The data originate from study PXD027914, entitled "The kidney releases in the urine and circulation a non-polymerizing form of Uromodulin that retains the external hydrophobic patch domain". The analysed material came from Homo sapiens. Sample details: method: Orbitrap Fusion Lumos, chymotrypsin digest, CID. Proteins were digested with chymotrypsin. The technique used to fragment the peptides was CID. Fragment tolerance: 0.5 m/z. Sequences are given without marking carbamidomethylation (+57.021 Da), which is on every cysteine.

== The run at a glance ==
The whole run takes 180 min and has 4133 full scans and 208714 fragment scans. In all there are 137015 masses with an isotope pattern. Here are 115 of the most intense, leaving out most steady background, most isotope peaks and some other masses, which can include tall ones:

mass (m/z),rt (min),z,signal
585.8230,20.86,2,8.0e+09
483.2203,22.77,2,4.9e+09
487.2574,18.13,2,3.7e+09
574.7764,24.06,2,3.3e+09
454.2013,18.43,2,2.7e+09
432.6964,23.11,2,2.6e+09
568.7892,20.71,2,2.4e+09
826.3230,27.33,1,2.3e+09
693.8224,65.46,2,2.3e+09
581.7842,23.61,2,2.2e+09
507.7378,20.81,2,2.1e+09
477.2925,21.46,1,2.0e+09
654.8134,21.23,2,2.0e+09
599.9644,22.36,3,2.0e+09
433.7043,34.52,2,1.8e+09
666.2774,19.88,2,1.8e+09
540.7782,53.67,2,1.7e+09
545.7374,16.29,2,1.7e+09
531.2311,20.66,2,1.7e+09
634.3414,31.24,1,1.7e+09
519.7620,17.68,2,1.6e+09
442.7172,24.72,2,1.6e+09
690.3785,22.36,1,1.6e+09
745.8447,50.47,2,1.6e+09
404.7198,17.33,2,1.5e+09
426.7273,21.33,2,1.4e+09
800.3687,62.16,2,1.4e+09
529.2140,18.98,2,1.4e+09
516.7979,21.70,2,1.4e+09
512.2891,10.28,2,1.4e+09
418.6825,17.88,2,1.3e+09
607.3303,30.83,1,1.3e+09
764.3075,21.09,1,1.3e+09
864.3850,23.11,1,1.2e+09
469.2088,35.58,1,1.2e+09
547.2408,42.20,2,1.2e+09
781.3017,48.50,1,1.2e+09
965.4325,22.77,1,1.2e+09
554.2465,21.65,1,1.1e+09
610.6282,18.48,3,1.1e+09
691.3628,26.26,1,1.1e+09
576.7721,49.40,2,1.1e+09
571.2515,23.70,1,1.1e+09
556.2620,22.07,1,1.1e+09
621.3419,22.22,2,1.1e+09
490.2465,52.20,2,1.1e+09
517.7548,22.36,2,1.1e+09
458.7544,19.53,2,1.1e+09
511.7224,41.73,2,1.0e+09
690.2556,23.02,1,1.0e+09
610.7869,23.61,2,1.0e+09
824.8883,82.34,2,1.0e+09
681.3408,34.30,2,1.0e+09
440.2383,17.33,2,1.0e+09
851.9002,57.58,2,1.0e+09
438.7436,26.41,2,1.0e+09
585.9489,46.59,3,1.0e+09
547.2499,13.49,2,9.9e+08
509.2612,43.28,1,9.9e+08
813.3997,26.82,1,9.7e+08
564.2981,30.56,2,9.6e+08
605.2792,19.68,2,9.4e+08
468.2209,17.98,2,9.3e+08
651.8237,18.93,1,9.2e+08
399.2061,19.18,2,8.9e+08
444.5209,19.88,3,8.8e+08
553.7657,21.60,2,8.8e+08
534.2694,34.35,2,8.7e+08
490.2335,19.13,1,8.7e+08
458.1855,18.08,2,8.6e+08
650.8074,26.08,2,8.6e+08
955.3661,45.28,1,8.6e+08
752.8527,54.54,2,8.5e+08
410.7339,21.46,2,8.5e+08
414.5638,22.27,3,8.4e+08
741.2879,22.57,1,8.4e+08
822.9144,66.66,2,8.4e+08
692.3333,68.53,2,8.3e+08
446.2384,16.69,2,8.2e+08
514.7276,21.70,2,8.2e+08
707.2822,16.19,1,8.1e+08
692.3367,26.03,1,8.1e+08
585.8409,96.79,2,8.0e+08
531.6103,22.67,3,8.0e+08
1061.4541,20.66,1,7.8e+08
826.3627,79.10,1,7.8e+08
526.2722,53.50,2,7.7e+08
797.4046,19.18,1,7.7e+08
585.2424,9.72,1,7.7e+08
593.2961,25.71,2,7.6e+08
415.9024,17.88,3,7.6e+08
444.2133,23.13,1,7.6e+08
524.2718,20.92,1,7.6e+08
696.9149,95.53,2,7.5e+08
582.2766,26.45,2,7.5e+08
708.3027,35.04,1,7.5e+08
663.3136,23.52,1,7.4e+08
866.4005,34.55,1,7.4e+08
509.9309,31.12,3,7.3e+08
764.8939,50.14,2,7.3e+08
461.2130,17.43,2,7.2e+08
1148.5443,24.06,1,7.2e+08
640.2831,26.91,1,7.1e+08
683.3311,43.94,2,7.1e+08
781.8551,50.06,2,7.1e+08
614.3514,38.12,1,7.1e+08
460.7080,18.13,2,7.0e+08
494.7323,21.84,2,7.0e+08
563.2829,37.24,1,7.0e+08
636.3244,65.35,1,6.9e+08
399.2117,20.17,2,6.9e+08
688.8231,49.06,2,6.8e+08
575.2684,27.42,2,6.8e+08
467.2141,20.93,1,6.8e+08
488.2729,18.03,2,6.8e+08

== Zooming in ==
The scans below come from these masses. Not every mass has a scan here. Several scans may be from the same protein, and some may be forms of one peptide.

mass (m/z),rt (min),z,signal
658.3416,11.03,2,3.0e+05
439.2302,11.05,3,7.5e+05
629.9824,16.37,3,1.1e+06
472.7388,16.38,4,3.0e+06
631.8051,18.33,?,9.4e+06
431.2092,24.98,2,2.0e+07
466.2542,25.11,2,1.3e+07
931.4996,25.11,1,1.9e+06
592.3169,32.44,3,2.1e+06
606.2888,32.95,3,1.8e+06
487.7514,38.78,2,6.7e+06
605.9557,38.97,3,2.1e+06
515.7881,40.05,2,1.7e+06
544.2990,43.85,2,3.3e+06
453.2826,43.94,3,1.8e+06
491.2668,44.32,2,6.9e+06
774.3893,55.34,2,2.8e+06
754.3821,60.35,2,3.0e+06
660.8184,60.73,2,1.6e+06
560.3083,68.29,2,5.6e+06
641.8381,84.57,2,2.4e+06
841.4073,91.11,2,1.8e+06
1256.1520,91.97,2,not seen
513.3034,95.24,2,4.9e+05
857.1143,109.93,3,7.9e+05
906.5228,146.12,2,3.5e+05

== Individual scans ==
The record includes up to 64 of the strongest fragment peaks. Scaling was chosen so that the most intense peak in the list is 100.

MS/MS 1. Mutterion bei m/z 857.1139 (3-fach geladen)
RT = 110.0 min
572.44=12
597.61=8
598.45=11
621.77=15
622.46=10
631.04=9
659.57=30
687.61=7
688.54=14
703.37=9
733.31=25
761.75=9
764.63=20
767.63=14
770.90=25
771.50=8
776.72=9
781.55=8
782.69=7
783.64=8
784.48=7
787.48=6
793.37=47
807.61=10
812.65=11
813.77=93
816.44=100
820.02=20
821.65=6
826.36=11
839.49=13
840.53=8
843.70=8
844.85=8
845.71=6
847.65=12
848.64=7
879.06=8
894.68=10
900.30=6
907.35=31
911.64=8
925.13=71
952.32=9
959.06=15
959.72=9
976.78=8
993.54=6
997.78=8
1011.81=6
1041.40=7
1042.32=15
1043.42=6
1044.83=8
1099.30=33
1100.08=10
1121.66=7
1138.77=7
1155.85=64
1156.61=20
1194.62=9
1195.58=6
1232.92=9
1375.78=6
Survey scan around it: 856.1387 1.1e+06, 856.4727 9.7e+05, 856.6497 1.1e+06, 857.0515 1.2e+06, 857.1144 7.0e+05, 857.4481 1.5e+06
Potential peptides:
  HINHNN[+0.9840]LTESVGPLPKSLEDLQL	low
  HIN[+0.9840]HNNLTESVGPLPKSLEDLQL	very low
  HINHN[+0.9840]NLTESVGPLPKSLEDLQL	very low
From: Lumican (LUM, P51884), if the peptide is right
Fragment matches (best match): {"a7": 816.44, "b22+++": 813.77, "b21++ or y10": 1155.85, "b20++": 1099.30, "b12++": 659.57, "b21+++": 770.90, "b20+++": 733.31, "b14++": 764.63, "b11-H2O++": 621.77, "b7-H2O": 826.36, "b11++": 631.04, "a6": 703.37}

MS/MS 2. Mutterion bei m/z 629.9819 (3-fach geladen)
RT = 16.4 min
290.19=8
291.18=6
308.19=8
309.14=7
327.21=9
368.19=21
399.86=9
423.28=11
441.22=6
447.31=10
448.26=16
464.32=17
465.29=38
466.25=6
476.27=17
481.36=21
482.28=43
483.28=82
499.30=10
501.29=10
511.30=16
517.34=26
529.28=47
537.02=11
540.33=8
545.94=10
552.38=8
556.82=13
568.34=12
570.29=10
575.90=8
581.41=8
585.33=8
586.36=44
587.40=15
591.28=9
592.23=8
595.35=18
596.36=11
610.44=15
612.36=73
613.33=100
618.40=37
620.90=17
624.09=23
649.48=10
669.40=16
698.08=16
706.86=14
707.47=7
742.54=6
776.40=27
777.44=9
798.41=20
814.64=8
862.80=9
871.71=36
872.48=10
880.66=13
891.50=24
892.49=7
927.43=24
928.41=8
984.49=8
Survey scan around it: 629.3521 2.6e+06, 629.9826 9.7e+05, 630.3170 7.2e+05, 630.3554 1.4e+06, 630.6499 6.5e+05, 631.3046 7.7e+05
Potential peptides:
  RFHVEEEGKGKDASGNK	very high
From: Phosphoglycerate kinase 1 (PGK1, P00558)
Fragment matches: {"y14+++": 483.28, "y15+++": 529.28, "b16++": 871.71, "y8": 776.40, "b7": 927.43, "precursor-H2O+++": 624.09, "y10++": 481.36, "b6": 798.41, "b7++": 464.32, "y5": 476.27, "b5": 669.40, "y12++": 610.44, "b12++": 706.86, "b9++": 556.82, "b3-H2O": 423.28, "b11++": 649.48, "y11++": 545.94, "y6": 591.28, "y8 iso1": 777.44, "b6++": 399.86, "b10++": 585.33, "b8": 984.49, "b15++": 814.64, "b4": 540.33, "b7 iso1": 928.41, "b13++": 742.54, "b3": 441.22}

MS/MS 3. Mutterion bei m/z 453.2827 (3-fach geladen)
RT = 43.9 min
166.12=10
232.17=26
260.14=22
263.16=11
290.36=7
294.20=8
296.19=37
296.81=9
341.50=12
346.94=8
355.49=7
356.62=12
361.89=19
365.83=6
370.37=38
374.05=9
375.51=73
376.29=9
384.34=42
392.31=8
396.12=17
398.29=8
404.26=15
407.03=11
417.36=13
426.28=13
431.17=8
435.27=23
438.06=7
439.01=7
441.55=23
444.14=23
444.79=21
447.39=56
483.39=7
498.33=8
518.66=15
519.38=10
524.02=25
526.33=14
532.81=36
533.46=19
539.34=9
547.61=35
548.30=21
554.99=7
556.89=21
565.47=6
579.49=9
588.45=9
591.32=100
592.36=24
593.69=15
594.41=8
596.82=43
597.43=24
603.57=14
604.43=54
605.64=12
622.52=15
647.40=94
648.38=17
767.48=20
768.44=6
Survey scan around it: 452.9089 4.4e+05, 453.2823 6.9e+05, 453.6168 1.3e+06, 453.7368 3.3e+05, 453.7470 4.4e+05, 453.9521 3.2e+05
Potential peptides:
  QRIKAAVPSIKF	very high
From: Phosphoglycerate kinase 1 (PGK1, P00558)
Fragment matches: {"y5": 591.32, "precursor-H2O+++": 447.39, "b11++": 596.82, "b7++": 384.34, "a3": 370.37, "y5++": 296.19, "b10++": 532.81, "b5": 597.43, "y5 iso1": 592.36, "b7": 767.48, "b4": 526.33, "y1": 166.12, "b3": 398.29, "y2": 294.20, "a4": 498.33, "b7 iso1": 768.44}

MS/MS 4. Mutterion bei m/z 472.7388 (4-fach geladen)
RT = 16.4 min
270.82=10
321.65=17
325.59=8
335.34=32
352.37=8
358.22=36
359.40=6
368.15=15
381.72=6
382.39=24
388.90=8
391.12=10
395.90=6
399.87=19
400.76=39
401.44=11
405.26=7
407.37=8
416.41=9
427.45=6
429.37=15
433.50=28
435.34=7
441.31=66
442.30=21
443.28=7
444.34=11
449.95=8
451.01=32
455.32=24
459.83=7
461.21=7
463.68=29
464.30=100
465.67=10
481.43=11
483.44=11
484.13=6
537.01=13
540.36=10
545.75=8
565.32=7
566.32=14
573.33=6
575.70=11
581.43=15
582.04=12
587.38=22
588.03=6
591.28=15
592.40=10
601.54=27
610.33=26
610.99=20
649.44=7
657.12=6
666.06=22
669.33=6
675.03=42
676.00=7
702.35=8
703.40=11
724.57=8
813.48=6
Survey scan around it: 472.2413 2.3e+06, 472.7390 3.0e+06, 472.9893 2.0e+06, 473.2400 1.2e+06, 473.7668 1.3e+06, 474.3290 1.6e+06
The same neutral mass as scan 2, in a different charge state and at about the same time. Shared peaks include that scan's b5, b6++, b7++, b11++, y6, y10++, y11++ and y12++.
Potential peptides:
  RFHVEEEGKGKDASGNK	very high
From: Phosphoglycerate kinase 1 (PGK1, P00558)
Fragment matches: {"b7++": 464.30, "b3": 441.31, "y13++": 675.03, "b5++": 335.34, "y12++": 610.33, "b3 iso1": 442.30, "b6++": 399.87, "y6": 591.28, "y10++": 481.43, "b4": 540.36, "b4++": 270.82, "y11++": 545.75, "y8++": 388.90, "y7-NH3": 702.35, "y14++": 724.57, "y4": 405.26, "b11++": 649.44, "b5": 669.33, "y6-H2O": 573.33}

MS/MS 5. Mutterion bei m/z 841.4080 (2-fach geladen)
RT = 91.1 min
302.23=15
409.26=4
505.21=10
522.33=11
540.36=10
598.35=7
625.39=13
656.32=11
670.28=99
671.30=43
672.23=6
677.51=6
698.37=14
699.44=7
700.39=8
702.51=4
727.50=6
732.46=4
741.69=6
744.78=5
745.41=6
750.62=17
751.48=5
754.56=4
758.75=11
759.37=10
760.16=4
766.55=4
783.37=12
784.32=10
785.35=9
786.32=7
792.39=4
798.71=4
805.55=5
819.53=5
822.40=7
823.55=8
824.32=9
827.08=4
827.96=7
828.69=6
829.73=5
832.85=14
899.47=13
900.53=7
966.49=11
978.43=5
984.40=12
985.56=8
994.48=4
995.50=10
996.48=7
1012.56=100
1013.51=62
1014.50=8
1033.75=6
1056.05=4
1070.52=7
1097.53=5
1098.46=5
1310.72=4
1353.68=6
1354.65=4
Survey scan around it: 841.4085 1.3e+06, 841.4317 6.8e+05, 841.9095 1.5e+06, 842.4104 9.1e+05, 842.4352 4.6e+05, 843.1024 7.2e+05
Potential peptides:
  LDNNKISNIPDEYF	very high
From: Lumican (LUM, P51884)
Fragment matches: {"b9": 1012.56, "y5": 670.28, "b9 iso1": 1013.51, "y5 iso1": 671.30, "b6": 698.37, "b8": 899.47, "y8": 984.40, "y6": 783.37, "y8-H2O": 966.49, "b9-NH3": 995.50, "b13++": 759.37, "y8 iso1": 985.56, "b9-NH3 iso1": 996.48, "b6 iso1": 699.44, "b8 iso1": 900.53, "b12": 1353.68, "y12++": 727.50, "y9": 1097.53, "b12 iso1": 1354.65, "b9-H2O": 994.48}

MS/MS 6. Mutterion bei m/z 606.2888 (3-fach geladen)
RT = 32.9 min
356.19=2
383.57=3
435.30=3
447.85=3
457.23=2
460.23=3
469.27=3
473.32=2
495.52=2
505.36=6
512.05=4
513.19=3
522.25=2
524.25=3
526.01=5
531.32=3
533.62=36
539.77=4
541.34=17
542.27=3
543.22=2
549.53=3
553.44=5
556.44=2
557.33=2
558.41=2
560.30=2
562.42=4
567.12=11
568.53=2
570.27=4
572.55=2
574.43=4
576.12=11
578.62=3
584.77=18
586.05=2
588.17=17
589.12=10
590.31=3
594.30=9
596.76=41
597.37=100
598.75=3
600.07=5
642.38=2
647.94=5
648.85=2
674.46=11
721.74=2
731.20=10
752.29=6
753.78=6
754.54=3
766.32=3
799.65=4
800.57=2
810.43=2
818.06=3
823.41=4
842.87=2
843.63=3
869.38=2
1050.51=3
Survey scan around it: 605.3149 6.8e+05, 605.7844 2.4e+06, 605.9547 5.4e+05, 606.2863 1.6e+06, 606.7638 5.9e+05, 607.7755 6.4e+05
Potential peptides:
  MSHLGRPDGVPM[+15.9949]PDKY isolated at M+1	high
From: Phosphoglycerate kinase 1 (PGK1, P00558) (or a close relative)
Fragment matches: {"y14+++": 533.62, "y12++": 674.46, "y13++": 731.20, "b12++": 647.94, "b11++": 574.43, "b10": 1050.51, "b15++": 818.06, "b8++": 447.85, "b4": 469.27, "y6": 766.32, "y15++": 842.87}

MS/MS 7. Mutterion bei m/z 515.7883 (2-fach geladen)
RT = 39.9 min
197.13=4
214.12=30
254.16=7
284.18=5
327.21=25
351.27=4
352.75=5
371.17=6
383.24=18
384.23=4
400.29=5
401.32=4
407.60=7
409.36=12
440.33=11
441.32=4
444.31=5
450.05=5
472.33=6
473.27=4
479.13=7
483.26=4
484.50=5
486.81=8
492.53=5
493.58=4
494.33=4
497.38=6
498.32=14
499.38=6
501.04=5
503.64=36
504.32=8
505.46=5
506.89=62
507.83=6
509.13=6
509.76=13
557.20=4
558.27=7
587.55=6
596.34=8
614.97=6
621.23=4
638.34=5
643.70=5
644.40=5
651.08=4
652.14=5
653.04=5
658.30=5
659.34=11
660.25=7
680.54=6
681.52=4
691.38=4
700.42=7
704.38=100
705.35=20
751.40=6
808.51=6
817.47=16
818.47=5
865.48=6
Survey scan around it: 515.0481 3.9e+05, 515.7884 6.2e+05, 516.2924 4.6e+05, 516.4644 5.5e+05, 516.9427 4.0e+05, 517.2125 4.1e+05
Potential peptides:
  VNLPQKAGGF	very high
From: Phosphoglycerate kinase 1 (PGK1, P00558)
Fragment matches: {"y7": 704.38, "precursor-H2O++": 506.89, "b2": 214.12, "b3": 327.21, "y7 iso1": 705.35, "y8": 817.47, "y8++": 409.36, "b7": 751.40, "b6": 680.54, "b9": 865.48, "b8": 808.51, "y8 iso1": 818.47, "y4": 351.27, "b2-NH3": 197.13}

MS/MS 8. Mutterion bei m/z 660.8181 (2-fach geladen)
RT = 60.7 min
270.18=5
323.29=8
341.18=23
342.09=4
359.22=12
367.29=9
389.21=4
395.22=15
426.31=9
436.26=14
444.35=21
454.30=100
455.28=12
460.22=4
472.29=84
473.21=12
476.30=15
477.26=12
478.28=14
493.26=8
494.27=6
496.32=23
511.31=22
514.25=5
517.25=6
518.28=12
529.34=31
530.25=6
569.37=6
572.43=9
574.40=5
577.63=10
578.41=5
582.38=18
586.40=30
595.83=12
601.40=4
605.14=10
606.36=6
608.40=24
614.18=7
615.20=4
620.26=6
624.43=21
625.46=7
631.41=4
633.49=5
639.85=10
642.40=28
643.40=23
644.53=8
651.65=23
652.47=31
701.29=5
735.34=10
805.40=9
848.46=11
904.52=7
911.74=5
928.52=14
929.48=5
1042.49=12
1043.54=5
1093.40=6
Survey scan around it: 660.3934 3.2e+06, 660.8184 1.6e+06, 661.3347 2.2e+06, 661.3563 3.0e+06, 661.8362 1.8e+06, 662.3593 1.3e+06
Potential peptides:
  INNMLDKVNEM	very high
From: Phosphoglycerate kinase 1 (PGK1, P00558)
Fragment matches: {"b5": 586.40, "precursor-H2O++": 651.65, "b8": 928.52, "b9": 1042.49, "y7": 848.46, "y6": 735.34, "b5-NH3": 569.37, "y9": 1093.40, "y5": 620.26, "b8 iso1": 929.48, "b6": 701.29, "b9 iso1": 1043.54}

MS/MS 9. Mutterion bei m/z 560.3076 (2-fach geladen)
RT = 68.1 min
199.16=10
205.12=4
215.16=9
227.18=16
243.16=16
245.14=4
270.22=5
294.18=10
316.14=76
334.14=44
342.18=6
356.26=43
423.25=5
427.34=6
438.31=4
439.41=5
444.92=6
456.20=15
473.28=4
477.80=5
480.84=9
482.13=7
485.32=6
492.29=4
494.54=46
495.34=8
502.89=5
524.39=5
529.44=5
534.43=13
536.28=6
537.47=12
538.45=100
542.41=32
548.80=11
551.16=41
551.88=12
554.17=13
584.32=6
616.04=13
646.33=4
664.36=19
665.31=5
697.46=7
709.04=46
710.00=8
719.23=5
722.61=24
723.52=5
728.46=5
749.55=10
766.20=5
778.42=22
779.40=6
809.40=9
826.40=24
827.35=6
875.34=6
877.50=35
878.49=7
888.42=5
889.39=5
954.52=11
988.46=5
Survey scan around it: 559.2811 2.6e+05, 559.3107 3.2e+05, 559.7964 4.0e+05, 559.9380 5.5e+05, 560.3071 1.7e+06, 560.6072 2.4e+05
Potential peptides:
  LEVNQLEKF	very high
From: Lumican (LUM, P51884)
Fragment matches: {"precursor-H2O++": 551.16, "y7": 877.50, "b7": 826.40, "y6": 778.42, "y5": 664.36, "b2": 243.16, "b4": 456.20, "b8": 954.52, "y2": 294.18, "a2": 215.16, "b7-NH3": 809.40, "b6": 697.46, "y7 iso1": 878.49, "y6 iso1": 779.40, "y4": 536.28, "b5": 584.32, "b7 iso1": 827.35, "b3": 342.18, "y3": 423.25, "y8-H2O": 988.46, "y5 iso1": 665.31, "b4-H2O": 438.31, "y5-H2O": 646.33}

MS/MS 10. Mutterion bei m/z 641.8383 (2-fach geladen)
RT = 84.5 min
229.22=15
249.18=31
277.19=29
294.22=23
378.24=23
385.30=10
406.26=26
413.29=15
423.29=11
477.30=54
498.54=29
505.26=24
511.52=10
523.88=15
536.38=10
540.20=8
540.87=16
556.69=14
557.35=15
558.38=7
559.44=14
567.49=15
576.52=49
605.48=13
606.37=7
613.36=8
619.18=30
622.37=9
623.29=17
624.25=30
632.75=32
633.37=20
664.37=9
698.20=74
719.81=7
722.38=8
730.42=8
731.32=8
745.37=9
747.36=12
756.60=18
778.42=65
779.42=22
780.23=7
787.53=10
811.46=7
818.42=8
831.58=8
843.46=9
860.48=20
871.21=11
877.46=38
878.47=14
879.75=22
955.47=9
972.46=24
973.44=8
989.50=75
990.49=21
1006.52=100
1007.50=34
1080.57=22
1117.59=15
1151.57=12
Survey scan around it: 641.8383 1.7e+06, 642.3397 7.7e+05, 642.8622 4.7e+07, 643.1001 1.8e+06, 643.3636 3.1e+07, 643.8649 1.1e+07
Relative to scan 9, the neutral mass is about 163.06 Da heavier. Recurring here: that scan's y2, y3, y4, y5, y6 and y7. Moved by the same mass: that scan's b2 to 406.26 (b3 here), b3 to 505.26 (b4 here), b4 to 619.18 (b5 here), b5 to 747.36 (b6 here), b6 to 860.48 (b7 here).
Potential peptides:
  YLEVNQLEKF	very high
From: Lumican (LUM, P51884)
Fragment matches: {"y8": 1006.52, "b8": 989.50, "y6": 778.42, "a4": 477.30, "y7": 877.46, "y8 iso1": 1007.50, "precursor-H2O++": 632.75, "a2": 249.18, "b5": 619.18, "b2": 277.19, "b3": 406.26, "b8-NH3": 972.46, "b4": 505.26, "y2": 294.22, "a3": 378.24, "y6 iso1": 779.42, "b8 iso1": 990.49, "b7": 860.48, "b9": 1117.59, "y7 iso1": 878.47, "b9++": 559.44, "b6": 747.36, "y3": 423.29, "y4": 536.38, "b7-NH3": 843.46, "y5": 664.37, "b6-NH3": 730.42, "b8-NH3 iso1": 973.44}

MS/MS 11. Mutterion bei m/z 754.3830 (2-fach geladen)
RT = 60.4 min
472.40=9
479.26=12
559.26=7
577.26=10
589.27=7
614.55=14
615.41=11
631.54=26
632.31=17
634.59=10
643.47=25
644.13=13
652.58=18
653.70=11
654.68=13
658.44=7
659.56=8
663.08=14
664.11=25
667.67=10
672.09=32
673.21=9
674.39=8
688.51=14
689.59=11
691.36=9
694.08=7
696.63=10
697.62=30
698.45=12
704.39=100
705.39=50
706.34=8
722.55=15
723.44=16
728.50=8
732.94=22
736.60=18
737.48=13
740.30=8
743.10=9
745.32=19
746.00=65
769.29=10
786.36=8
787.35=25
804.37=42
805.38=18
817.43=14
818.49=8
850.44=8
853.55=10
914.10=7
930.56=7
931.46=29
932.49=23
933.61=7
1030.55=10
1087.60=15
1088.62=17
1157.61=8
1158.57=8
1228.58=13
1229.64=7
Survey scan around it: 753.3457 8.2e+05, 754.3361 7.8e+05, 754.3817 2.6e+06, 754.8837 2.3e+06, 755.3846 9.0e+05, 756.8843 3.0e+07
Against scan 7, the neutral mass is about 477.19 Da heavier. Shared peaks include scan 7's y7 and y8. Moved by the same mass: scan 7's b2 to 691.36 (b7 here), b3 to 804.37 (b8 here), b6 to 1157.61 (b11 here), b7 to 1228.58 (b12 here).
Potential peptides:
  SSM[+15.9949]VGVNLPQKAGGF	very high
From: Phosphoglycerate kinase 1 (PGK1, P00558)
Fragment matches: {"y7": 704.39, "y7 iso1": 705.39, "b8": 804.37, "b14++": 672.09, "y9": 931.46, "b8-NH3": 787.35, "precursor-H2O++": 745.32, "b8 iso1": 805.38, "y11": 1087.60, "y8": 817.43, "b12": 1228.58, "y5": 479.26, "y10": 1030.55, "b6": 577.26, "b7": 691.36, "y8 iso1": 818.49, "b11": 1157.61, "b8-H2O": 786.36, "b11 iso1": 1158.57, "b12 iso1": 1229.64, "y6-H2O": 589.27, "b6-H2O": 559.26}

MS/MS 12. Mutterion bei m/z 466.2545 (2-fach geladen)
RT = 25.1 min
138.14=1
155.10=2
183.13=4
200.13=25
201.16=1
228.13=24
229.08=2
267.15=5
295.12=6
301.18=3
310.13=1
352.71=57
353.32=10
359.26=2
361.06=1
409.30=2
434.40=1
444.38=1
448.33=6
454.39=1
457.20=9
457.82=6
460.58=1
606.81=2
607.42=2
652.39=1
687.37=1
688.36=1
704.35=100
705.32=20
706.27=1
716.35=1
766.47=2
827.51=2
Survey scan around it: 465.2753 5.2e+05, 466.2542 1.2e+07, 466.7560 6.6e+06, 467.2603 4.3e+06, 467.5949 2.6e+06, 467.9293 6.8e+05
Potential peptides:
  NLPQKAGGF	very high
From: Phosphoglycerate kinase 1 (PGK1, P00558)
Fragment matches: {"y7": 704.35, "y7++": 352.71, "a2": 200.13, "b2": 228.13, "y7 iso1": 705.32, "precursor-H2O++": 457.20}

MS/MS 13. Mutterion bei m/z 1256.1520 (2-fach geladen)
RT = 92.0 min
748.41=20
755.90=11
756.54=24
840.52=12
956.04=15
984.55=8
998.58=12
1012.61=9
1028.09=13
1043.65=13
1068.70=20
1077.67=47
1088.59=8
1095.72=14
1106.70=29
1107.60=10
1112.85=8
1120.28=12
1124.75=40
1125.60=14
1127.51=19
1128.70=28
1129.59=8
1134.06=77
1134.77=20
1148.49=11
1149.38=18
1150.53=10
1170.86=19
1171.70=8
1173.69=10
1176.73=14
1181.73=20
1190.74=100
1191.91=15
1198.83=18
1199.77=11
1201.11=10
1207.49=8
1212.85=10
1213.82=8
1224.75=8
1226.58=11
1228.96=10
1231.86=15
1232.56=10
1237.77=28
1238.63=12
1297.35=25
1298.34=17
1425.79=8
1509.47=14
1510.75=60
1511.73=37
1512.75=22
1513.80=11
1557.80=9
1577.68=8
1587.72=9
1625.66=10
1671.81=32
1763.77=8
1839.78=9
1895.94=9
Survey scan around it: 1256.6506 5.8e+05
Potential peptides:
  LKDCVGPEVEKACANPAAGSVILL	very high
From: Phosphoglycerate kinase 1 (PGK1, P00558)
Fragment matches: {"b23++ or y23-H2O++": 1190.74, "b22++": 1134.06, "b21++": 1077.67, "b15": 1671.81, "b11-H2O": 1237.77, "b10": 1127.51, "b9": 998.58, "y9": 840.52, "b14": 1557.80, "y19": 1895.94, "b17": 1839.78}

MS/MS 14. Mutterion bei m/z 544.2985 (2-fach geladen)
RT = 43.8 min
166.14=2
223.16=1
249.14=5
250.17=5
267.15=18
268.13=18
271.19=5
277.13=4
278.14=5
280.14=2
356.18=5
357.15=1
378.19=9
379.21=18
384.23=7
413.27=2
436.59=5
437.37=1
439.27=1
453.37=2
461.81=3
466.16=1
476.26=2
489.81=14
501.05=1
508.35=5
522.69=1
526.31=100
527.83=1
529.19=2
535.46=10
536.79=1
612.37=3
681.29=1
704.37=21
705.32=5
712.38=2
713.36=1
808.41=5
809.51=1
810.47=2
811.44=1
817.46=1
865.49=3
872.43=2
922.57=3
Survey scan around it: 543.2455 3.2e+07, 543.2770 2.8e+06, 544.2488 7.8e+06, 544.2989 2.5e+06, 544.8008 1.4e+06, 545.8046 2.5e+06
Against scan 7, this peptide measures about 57.02 Da heavier. The peaks in common include that scan's y7. Shifted by that mass: scan 7's b2 to 271.19 (b3 here), b3 to 384.23 (b4 here), b7 to 808.41 (b8 here), b8 to 865.49 (b9 here), b9 to 922.57 (b10 here).
Potential peptides:
  GVNLPQKAGGF	very high
From: Phosphoglycerate kinase 1 (PGK1, P00558)
Fragment matches: {"y7": 704.37, "precursor-H2O++": 535.46, "b4": 384.23, "y7 iso1": 705.32, "a4": 356.18, "b3": 271.19, "b8": 808.41, "b10": 922.57, "b10++": 461.81, "b9": 865.49, "y1": 166.14, "y3": 280.14, "y2": 223.16, "b8 iso1": 809.51}

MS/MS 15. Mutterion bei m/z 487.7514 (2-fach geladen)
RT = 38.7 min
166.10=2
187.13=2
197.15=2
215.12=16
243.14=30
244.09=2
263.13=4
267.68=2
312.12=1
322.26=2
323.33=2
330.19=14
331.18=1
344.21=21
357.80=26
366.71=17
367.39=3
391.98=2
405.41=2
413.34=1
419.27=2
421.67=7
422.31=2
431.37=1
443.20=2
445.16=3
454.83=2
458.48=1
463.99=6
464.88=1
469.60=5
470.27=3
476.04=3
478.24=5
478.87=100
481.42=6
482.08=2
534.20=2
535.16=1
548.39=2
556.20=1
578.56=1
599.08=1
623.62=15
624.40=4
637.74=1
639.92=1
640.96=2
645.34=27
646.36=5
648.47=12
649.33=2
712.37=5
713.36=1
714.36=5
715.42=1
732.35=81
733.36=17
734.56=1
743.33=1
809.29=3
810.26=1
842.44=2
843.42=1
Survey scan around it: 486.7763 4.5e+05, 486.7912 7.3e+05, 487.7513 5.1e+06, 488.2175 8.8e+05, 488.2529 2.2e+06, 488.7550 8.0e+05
Potential peptides:
  LESPERPF	very high
From: Phosphoglycerate kinase 1 (PGK1, P00558)
Fragment matches: {"precursor-H2O++": 478.87, "y6": 732.35, "b2": 243.14, "y5": 645.34, "y6-H2O++": 357.80, "y6++": 366.71, "y6 iso1": 733.36, "a2": 215.12, "b3": 330.19, "y6-H2O": 714.36, "y5 iso1": 646.36, "b6": 712.37, "y2": 263.13, "b7": 809.29, "y5++": 323.33, "b6 iso1": 713.36, "y6-H2O iso1": 715.42, "b7 iso1": 810.26}

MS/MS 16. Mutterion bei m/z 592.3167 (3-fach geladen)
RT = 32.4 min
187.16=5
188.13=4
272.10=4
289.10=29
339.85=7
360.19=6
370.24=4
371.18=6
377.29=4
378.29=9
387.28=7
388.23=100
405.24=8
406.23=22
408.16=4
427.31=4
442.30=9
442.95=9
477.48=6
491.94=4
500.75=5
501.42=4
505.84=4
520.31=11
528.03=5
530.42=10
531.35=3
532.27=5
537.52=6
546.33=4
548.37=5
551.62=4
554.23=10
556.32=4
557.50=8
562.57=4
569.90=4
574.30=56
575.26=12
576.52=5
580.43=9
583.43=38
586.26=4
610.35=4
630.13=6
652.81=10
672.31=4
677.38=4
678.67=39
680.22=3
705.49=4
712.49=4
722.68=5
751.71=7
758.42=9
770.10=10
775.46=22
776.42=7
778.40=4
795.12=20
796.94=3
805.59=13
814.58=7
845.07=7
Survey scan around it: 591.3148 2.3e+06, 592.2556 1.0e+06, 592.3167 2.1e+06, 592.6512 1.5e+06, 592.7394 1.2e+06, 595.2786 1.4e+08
Potential peptides:
  DASGNKVKAEPAKIEAF	very high
From: Phosphoglycerate kinase 1 (PGK1, P00558)
Fragment matches: {"y7++": 388.23, "y6": 678.67, "y7": 775.46, "y15++": 795.12, "b16++": 805.59, "y16+++": 554.23, "y15+++": 530.42, "b15++": 770.10, "y7-NH3": 758.42, "y7 iso1": 776.42, "b2": 187.16, "b14++": 705.49, "b7": 672.31}

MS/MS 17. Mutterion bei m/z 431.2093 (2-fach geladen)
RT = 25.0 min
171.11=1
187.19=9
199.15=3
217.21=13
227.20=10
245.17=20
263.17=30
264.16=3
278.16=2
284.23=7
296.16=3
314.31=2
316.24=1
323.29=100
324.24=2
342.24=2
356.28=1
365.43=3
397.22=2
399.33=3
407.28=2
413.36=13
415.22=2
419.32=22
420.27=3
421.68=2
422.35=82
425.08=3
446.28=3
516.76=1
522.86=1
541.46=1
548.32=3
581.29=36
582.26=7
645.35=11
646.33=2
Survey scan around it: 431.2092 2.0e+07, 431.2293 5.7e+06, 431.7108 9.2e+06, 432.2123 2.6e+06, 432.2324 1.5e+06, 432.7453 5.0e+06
Compared with scan 15, this peptide measures about 113.08 Da lighter. Shared peaks include that scan's y2, y5 and y5++. Shifted by that mass: scan 15's b3 to 217.21 (b2 here).
Potential peptides:
  ESPERPF	high
From: Phosphoglycerate kinase 1 (PGK1, P00558)
Fragment matches: {"y5++": 323.29, "precursor-H2O++": 422.35, "b5-H2O": 581.29, "y2": 263.17, "y3": 419.32, "y2-H2O": 245.17, "b2": 217.21, "y5": 645.35, "y3 iso1": 420.27, "y4": 548.32, "b2-H2O": 199.15, "b3-H2O": 296.16, "y5 iso1": 646.33}

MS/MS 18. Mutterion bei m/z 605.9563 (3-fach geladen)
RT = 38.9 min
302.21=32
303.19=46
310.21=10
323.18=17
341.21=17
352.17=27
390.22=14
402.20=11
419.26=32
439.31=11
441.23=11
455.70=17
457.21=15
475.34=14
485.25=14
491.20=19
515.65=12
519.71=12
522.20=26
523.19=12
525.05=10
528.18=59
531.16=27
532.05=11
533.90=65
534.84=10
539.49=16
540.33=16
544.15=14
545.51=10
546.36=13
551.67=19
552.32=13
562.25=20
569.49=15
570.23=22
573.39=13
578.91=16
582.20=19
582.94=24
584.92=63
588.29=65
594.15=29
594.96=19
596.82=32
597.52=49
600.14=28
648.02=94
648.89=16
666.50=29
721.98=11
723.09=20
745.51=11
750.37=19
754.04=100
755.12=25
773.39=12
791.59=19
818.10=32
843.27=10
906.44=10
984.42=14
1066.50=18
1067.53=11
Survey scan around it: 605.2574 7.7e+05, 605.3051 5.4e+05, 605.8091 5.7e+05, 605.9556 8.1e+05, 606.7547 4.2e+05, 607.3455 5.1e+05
Potential peptides:
  M[+15.9949]SHLGRPDGVPMPDKY	very high
From: Phosphoglycerate kinase 1 (PGK1, P00558) (or a close relative)
Fragment matches: {"b14++": 754.04, "b12++": 648.02, "b10++": 533.90, "y14+++": 528.18, "b15++": 818.10, "y12++": 666.50, "precursor-H2O+++": 600.14, "y4": 522.20, "y13++": 723.09, "y6": 750.37, "y14++": 791.59, "b11++": 582.20, "b10": 1066.50, "b8++": 455.70, "b4": 485.25, "y4 iso1": 523.19, "b10 iso1": 1067.53, "y8": 906.44, "y2": 310.21}

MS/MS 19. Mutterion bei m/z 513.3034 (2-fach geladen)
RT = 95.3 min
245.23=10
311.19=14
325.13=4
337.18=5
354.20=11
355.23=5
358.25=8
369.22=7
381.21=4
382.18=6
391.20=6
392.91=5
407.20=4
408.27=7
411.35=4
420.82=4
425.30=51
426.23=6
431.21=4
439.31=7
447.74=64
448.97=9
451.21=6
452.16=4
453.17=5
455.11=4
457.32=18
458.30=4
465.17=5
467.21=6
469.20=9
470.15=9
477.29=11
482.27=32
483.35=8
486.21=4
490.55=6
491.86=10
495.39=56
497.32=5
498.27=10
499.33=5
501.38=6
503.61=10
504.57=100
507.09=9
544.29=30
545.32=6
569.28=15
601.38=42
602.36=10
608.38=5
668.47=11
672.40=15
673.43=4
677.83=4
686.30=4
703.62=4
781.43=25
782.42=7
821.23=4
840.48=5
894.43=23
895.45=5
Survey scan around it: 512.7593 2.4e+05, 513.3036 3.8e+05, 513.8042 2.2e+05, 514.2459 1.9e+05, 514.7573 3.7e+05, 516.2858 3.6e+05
Potential peptides:
  ANPAAGSVILL	very high
From: Phosphoglycerate kinase 1 (PGK1, P00558)
Fragment matches: {"precursor-H2O++": 504.57, "b5": 425.30, "y6": 601.38, "b6": 482.27, "y5": 544.29, "b9": 781.43, "b10": 894.43, "y4": 457.32, "b7": 569.28, "y7": 672.40, "b8": 668.47, "b4": 354.20, "y2": 245.23, "y6 iso1": 602.36, "y3": 358.25, "b6 iso1": 483.35, "b9 iso1": 782.42, "b5-NH3": 408.27, "y4-H2O": 439.31, "y5 iso1": 545.32, "b5 iso1": 426.23, "y9": 840.48, "b4-NH3": 337.18, "b10 iso1": 895.45, "b6-NH3": 465.17, "y7 iso1": 673.43, "y4 iso1": 458.30, "b5-H2O": 407.20}

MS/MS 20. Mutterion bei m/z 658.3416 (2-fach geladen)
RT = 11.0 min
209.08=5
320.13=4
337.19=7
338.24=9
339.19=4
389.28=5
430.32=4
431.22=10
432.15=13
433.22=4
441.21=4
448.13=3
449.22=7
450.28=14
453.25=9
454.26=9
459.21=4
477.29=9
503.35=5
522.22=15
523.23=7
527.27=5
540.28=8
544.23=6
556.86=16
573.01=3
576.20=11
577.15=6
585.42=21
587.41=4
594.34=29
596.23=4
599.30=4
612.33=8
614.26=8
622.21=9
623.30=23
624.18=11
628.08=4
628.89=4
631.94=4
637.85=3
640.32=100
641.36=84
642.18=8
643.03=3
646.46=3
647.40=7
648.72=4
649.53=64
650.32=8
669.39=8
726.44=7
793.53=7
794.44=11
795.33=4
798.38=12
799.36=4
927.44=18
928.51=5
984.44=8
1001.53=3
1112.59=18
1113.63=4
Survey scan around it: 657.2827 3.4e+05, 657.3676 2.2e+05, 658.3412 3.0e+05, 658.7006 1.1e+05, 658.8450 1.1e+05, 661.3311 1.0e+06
Compared with scan 2, the neutral mass is about 572.26 Da lighter. The peaks in common include scan 2's b3, b4, b5, b6, b7, b8, b9++ and b10++.
Potential peptides:
  RFHVEEEGKGK	very high
From: Phosphoglycerate kinase 1 (PGK1, P00558)
Fragment matches: {"precursor-H2O++": 649.53, "b10++": 585.42, "b9": 1112.59, "b7": 927.44, "b9++": 556.86, "b4-H2O": 522.22, "b6": 798.38, "b4": 540.28, "b8": 984.44, "b5": 669.39, "y6": 647.40, "y4": 389.28, "b7 iso1": 928.51, "b3": 441.21, "b6 iso1": 799.36, "b9 iso1": 1113.63}

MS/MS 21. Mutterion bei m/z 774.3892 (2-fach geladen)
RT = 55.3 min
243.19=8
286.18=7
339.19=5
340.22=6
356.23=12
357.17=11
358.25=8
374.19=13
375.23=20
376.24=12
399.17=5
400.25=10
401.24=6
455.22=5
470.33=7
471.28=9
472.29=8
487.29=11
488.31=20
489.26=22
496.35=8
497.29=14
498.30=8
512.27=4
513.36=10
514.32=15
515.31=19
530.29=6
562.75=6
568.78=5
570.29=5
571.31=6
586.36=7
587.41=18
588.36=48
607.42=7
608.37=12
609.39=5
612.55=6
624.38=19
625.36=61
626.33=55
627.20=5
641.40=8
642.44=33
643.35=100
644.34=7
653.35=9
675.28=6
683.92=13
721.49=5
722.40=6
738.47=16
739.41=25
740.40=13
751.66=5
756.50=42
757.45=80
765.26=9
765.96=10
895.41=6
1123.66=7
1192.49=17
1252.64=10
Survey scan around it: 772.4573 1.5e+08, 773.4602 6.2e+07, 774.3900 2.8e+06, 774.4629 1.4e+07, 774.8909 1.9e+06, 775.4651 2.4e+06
Potential peptides:
  KNIPTVNENLENY	high
From: Lumican (LUM, P51884)
Fragment matches: {"a7": 739.41, "y10": 1192.49, "b12++": 683.92, "b3": 356.23, "b11": 1252.64, "b6": 653.35, "precursor-H2O++": 765.26, "b2": 243.19, "b10": 1123.66, "y7": 895.41, "b3-NH3": 339.19}

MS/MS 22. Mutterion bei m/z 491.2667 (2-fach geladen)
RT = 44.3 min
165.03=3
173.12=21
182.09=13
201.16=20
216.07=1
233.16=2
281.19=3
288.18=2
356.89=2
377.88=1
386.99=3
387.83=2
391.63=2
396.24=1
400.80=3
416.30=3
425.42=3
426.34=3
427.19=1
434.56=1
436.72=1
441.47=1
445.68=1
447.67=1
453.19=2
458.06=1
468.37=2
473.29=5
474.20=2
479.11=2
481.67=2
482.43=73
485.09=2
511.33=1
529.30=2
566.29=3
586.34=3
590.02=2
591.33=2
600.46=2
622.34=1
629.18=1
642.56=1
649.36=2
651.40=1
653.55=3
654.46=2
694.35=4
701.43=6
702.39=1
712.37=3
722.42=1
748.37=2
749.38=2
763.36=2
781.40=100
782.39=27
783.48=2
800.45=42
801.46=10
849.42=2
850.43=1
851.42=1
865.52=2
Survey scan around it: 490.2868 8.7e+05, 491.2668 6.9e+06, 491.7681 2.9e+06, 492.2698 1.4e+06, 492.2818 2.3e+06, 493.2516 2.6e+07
Potential peptides:
  SLSKLGDVY	very high
From: Phosphoglycerate kinase 1 (PGK1, P00558) (or a close relative)
Fragment matches: {"y7": 781.40, "precursor-H2O++": 482.43, "b8": 800.45, "y7 iso1": 782.39, "a2": 173.12, "b2": 201.16, "y1": 182.09, "b8 iso1": 801.46, "b7": 701.43, "y6": 694.35, "b6": 586.34, "y5": 566.29, "y2": 281.19, "y1-NH3": 165.03, "b4": 416.30, "b5": 529.30, "b7 iso1": 702.39}

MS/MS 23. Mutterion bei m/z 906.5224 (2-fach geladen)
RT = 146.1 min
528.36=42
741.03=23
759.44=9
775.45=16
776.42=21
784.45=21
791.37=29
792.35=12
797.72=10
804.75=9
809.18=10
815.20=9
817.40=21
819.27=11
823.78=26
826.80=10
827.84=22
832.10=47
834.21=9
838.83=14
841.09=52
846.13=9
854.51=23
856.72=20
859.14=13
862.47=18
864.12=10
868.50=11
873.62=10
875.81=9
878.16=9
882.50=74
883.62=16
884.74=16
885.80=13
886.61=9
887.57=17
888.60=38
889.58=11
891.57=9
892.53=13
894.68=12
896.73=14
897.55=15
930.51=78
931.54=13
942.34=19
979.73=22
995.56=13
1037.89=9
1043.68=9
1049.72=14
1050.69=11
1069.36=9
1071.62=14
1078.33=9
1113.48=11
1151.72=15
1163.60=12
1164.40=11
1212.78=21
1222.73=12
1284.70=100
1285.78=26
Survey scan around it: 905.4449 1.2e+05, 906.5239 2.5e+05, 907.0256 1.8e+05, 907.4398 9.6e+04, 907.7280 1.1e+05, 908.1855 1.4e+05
Potential peptides:
  SFNQIARLPSGLPVSLL	very high
From: Lumican (LUM, P51884)
Fragment matches: {"b12": 1284.70, "b8": 930.51, "y9": 882.50, "b16++": 841.09, "y5": 528.36, "b12 iso1": 1285.78, "b7": 817.40, "y9 iso1": 883.62, "y11": 1151.72, "precursor-H2O++": 897.55, "y10": 995.56, "b8 iso1": 931.54, "y12": 1222.73}

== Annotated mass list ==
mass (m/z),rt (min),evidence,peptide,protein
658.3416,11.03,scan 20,RFHVEEEGKGK,PGK1
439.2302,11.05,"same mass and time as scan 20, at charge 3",RFHVEEEGKGK,PGK1
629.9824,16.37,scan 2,RFHVEEEGKGKDASGNK,PGK1
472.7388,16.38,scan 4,RFHVEEEGKGKDASGNK,PGK1
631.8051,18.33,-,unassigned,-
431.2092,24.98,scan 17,ESPERPF,PGK1
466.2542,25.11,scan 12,NLPQKAGGF,PGK1
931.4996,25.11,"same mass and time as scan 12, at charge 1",NLPQKAGGF,PGK1
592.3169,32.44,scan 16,DASGNKVKAEPAKIEAF,PGK1
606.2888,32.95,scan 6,MSHLGRPDGVPM[+15.9949]PDKY isolated at M+1,PGK1 (or a close relative)
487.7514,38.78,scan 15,LESPERPF,PGK1
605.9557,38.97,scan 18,M[+15.9949]SHLGRPDGVPMPDKY,PGK1 (or a close relative)
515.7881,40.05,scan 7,VNLPQKAGGF,PGK1
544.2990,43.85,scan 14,GVNLPQKAGGF,PGK1
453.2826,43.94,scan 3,QRIKAAVPSIKF,PGK1
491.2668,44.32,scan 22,SLSKLGDVY,PGK1 (or a close relative)
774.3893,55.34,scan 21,KNIPTVNENLENY,LUM
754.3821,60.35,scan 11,SSM[+15.9949]VGVNLPQKAGGF,PGK1
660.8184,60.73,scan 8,INNMLDKVNEM,PGK1
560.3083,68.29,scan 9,LEVNQLEKF,LUM
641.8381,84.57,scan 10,YLEVNQLEKF,LUM
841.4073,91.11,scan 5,LDNNKISNIPDEYF,LUM
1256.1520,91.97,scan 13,LKDCVGPEVEKACANPAAGSVILL,PGK1
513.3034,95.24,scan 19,ANPAAGSVILL,PGK1
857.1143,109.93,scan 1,HINHNN[+0.9840]LTESVGPLPKSLEDLQL (only a guess),"LUM, if the peptide is right"
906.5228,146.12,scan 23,SFNQIARLPSGLPVSLL,LUM

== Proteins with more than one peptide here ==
- Scans 2, 3, 4, 6, 7, 8, 11, 12, 13, 14, 15, 16, 17, 18, 19, 20 and 22: 15 peptides of Phosphoglycerate kinase 1 (PGK1, P00558). These scans cover residues 38-49, 61-76, 96-119, 123-150, 153-161, 174-188, 201-208 and 224-234 of its 417 residues. 2 of the peptides could also come from a close relative.
- Scans 5, 9, 10, 21 and 23: 5 peptides of Lumican (LUM, P51884). These scans cover residues 192-208, 212-225 and 267-289 of its 338 residues. Scan 1 may belong here too.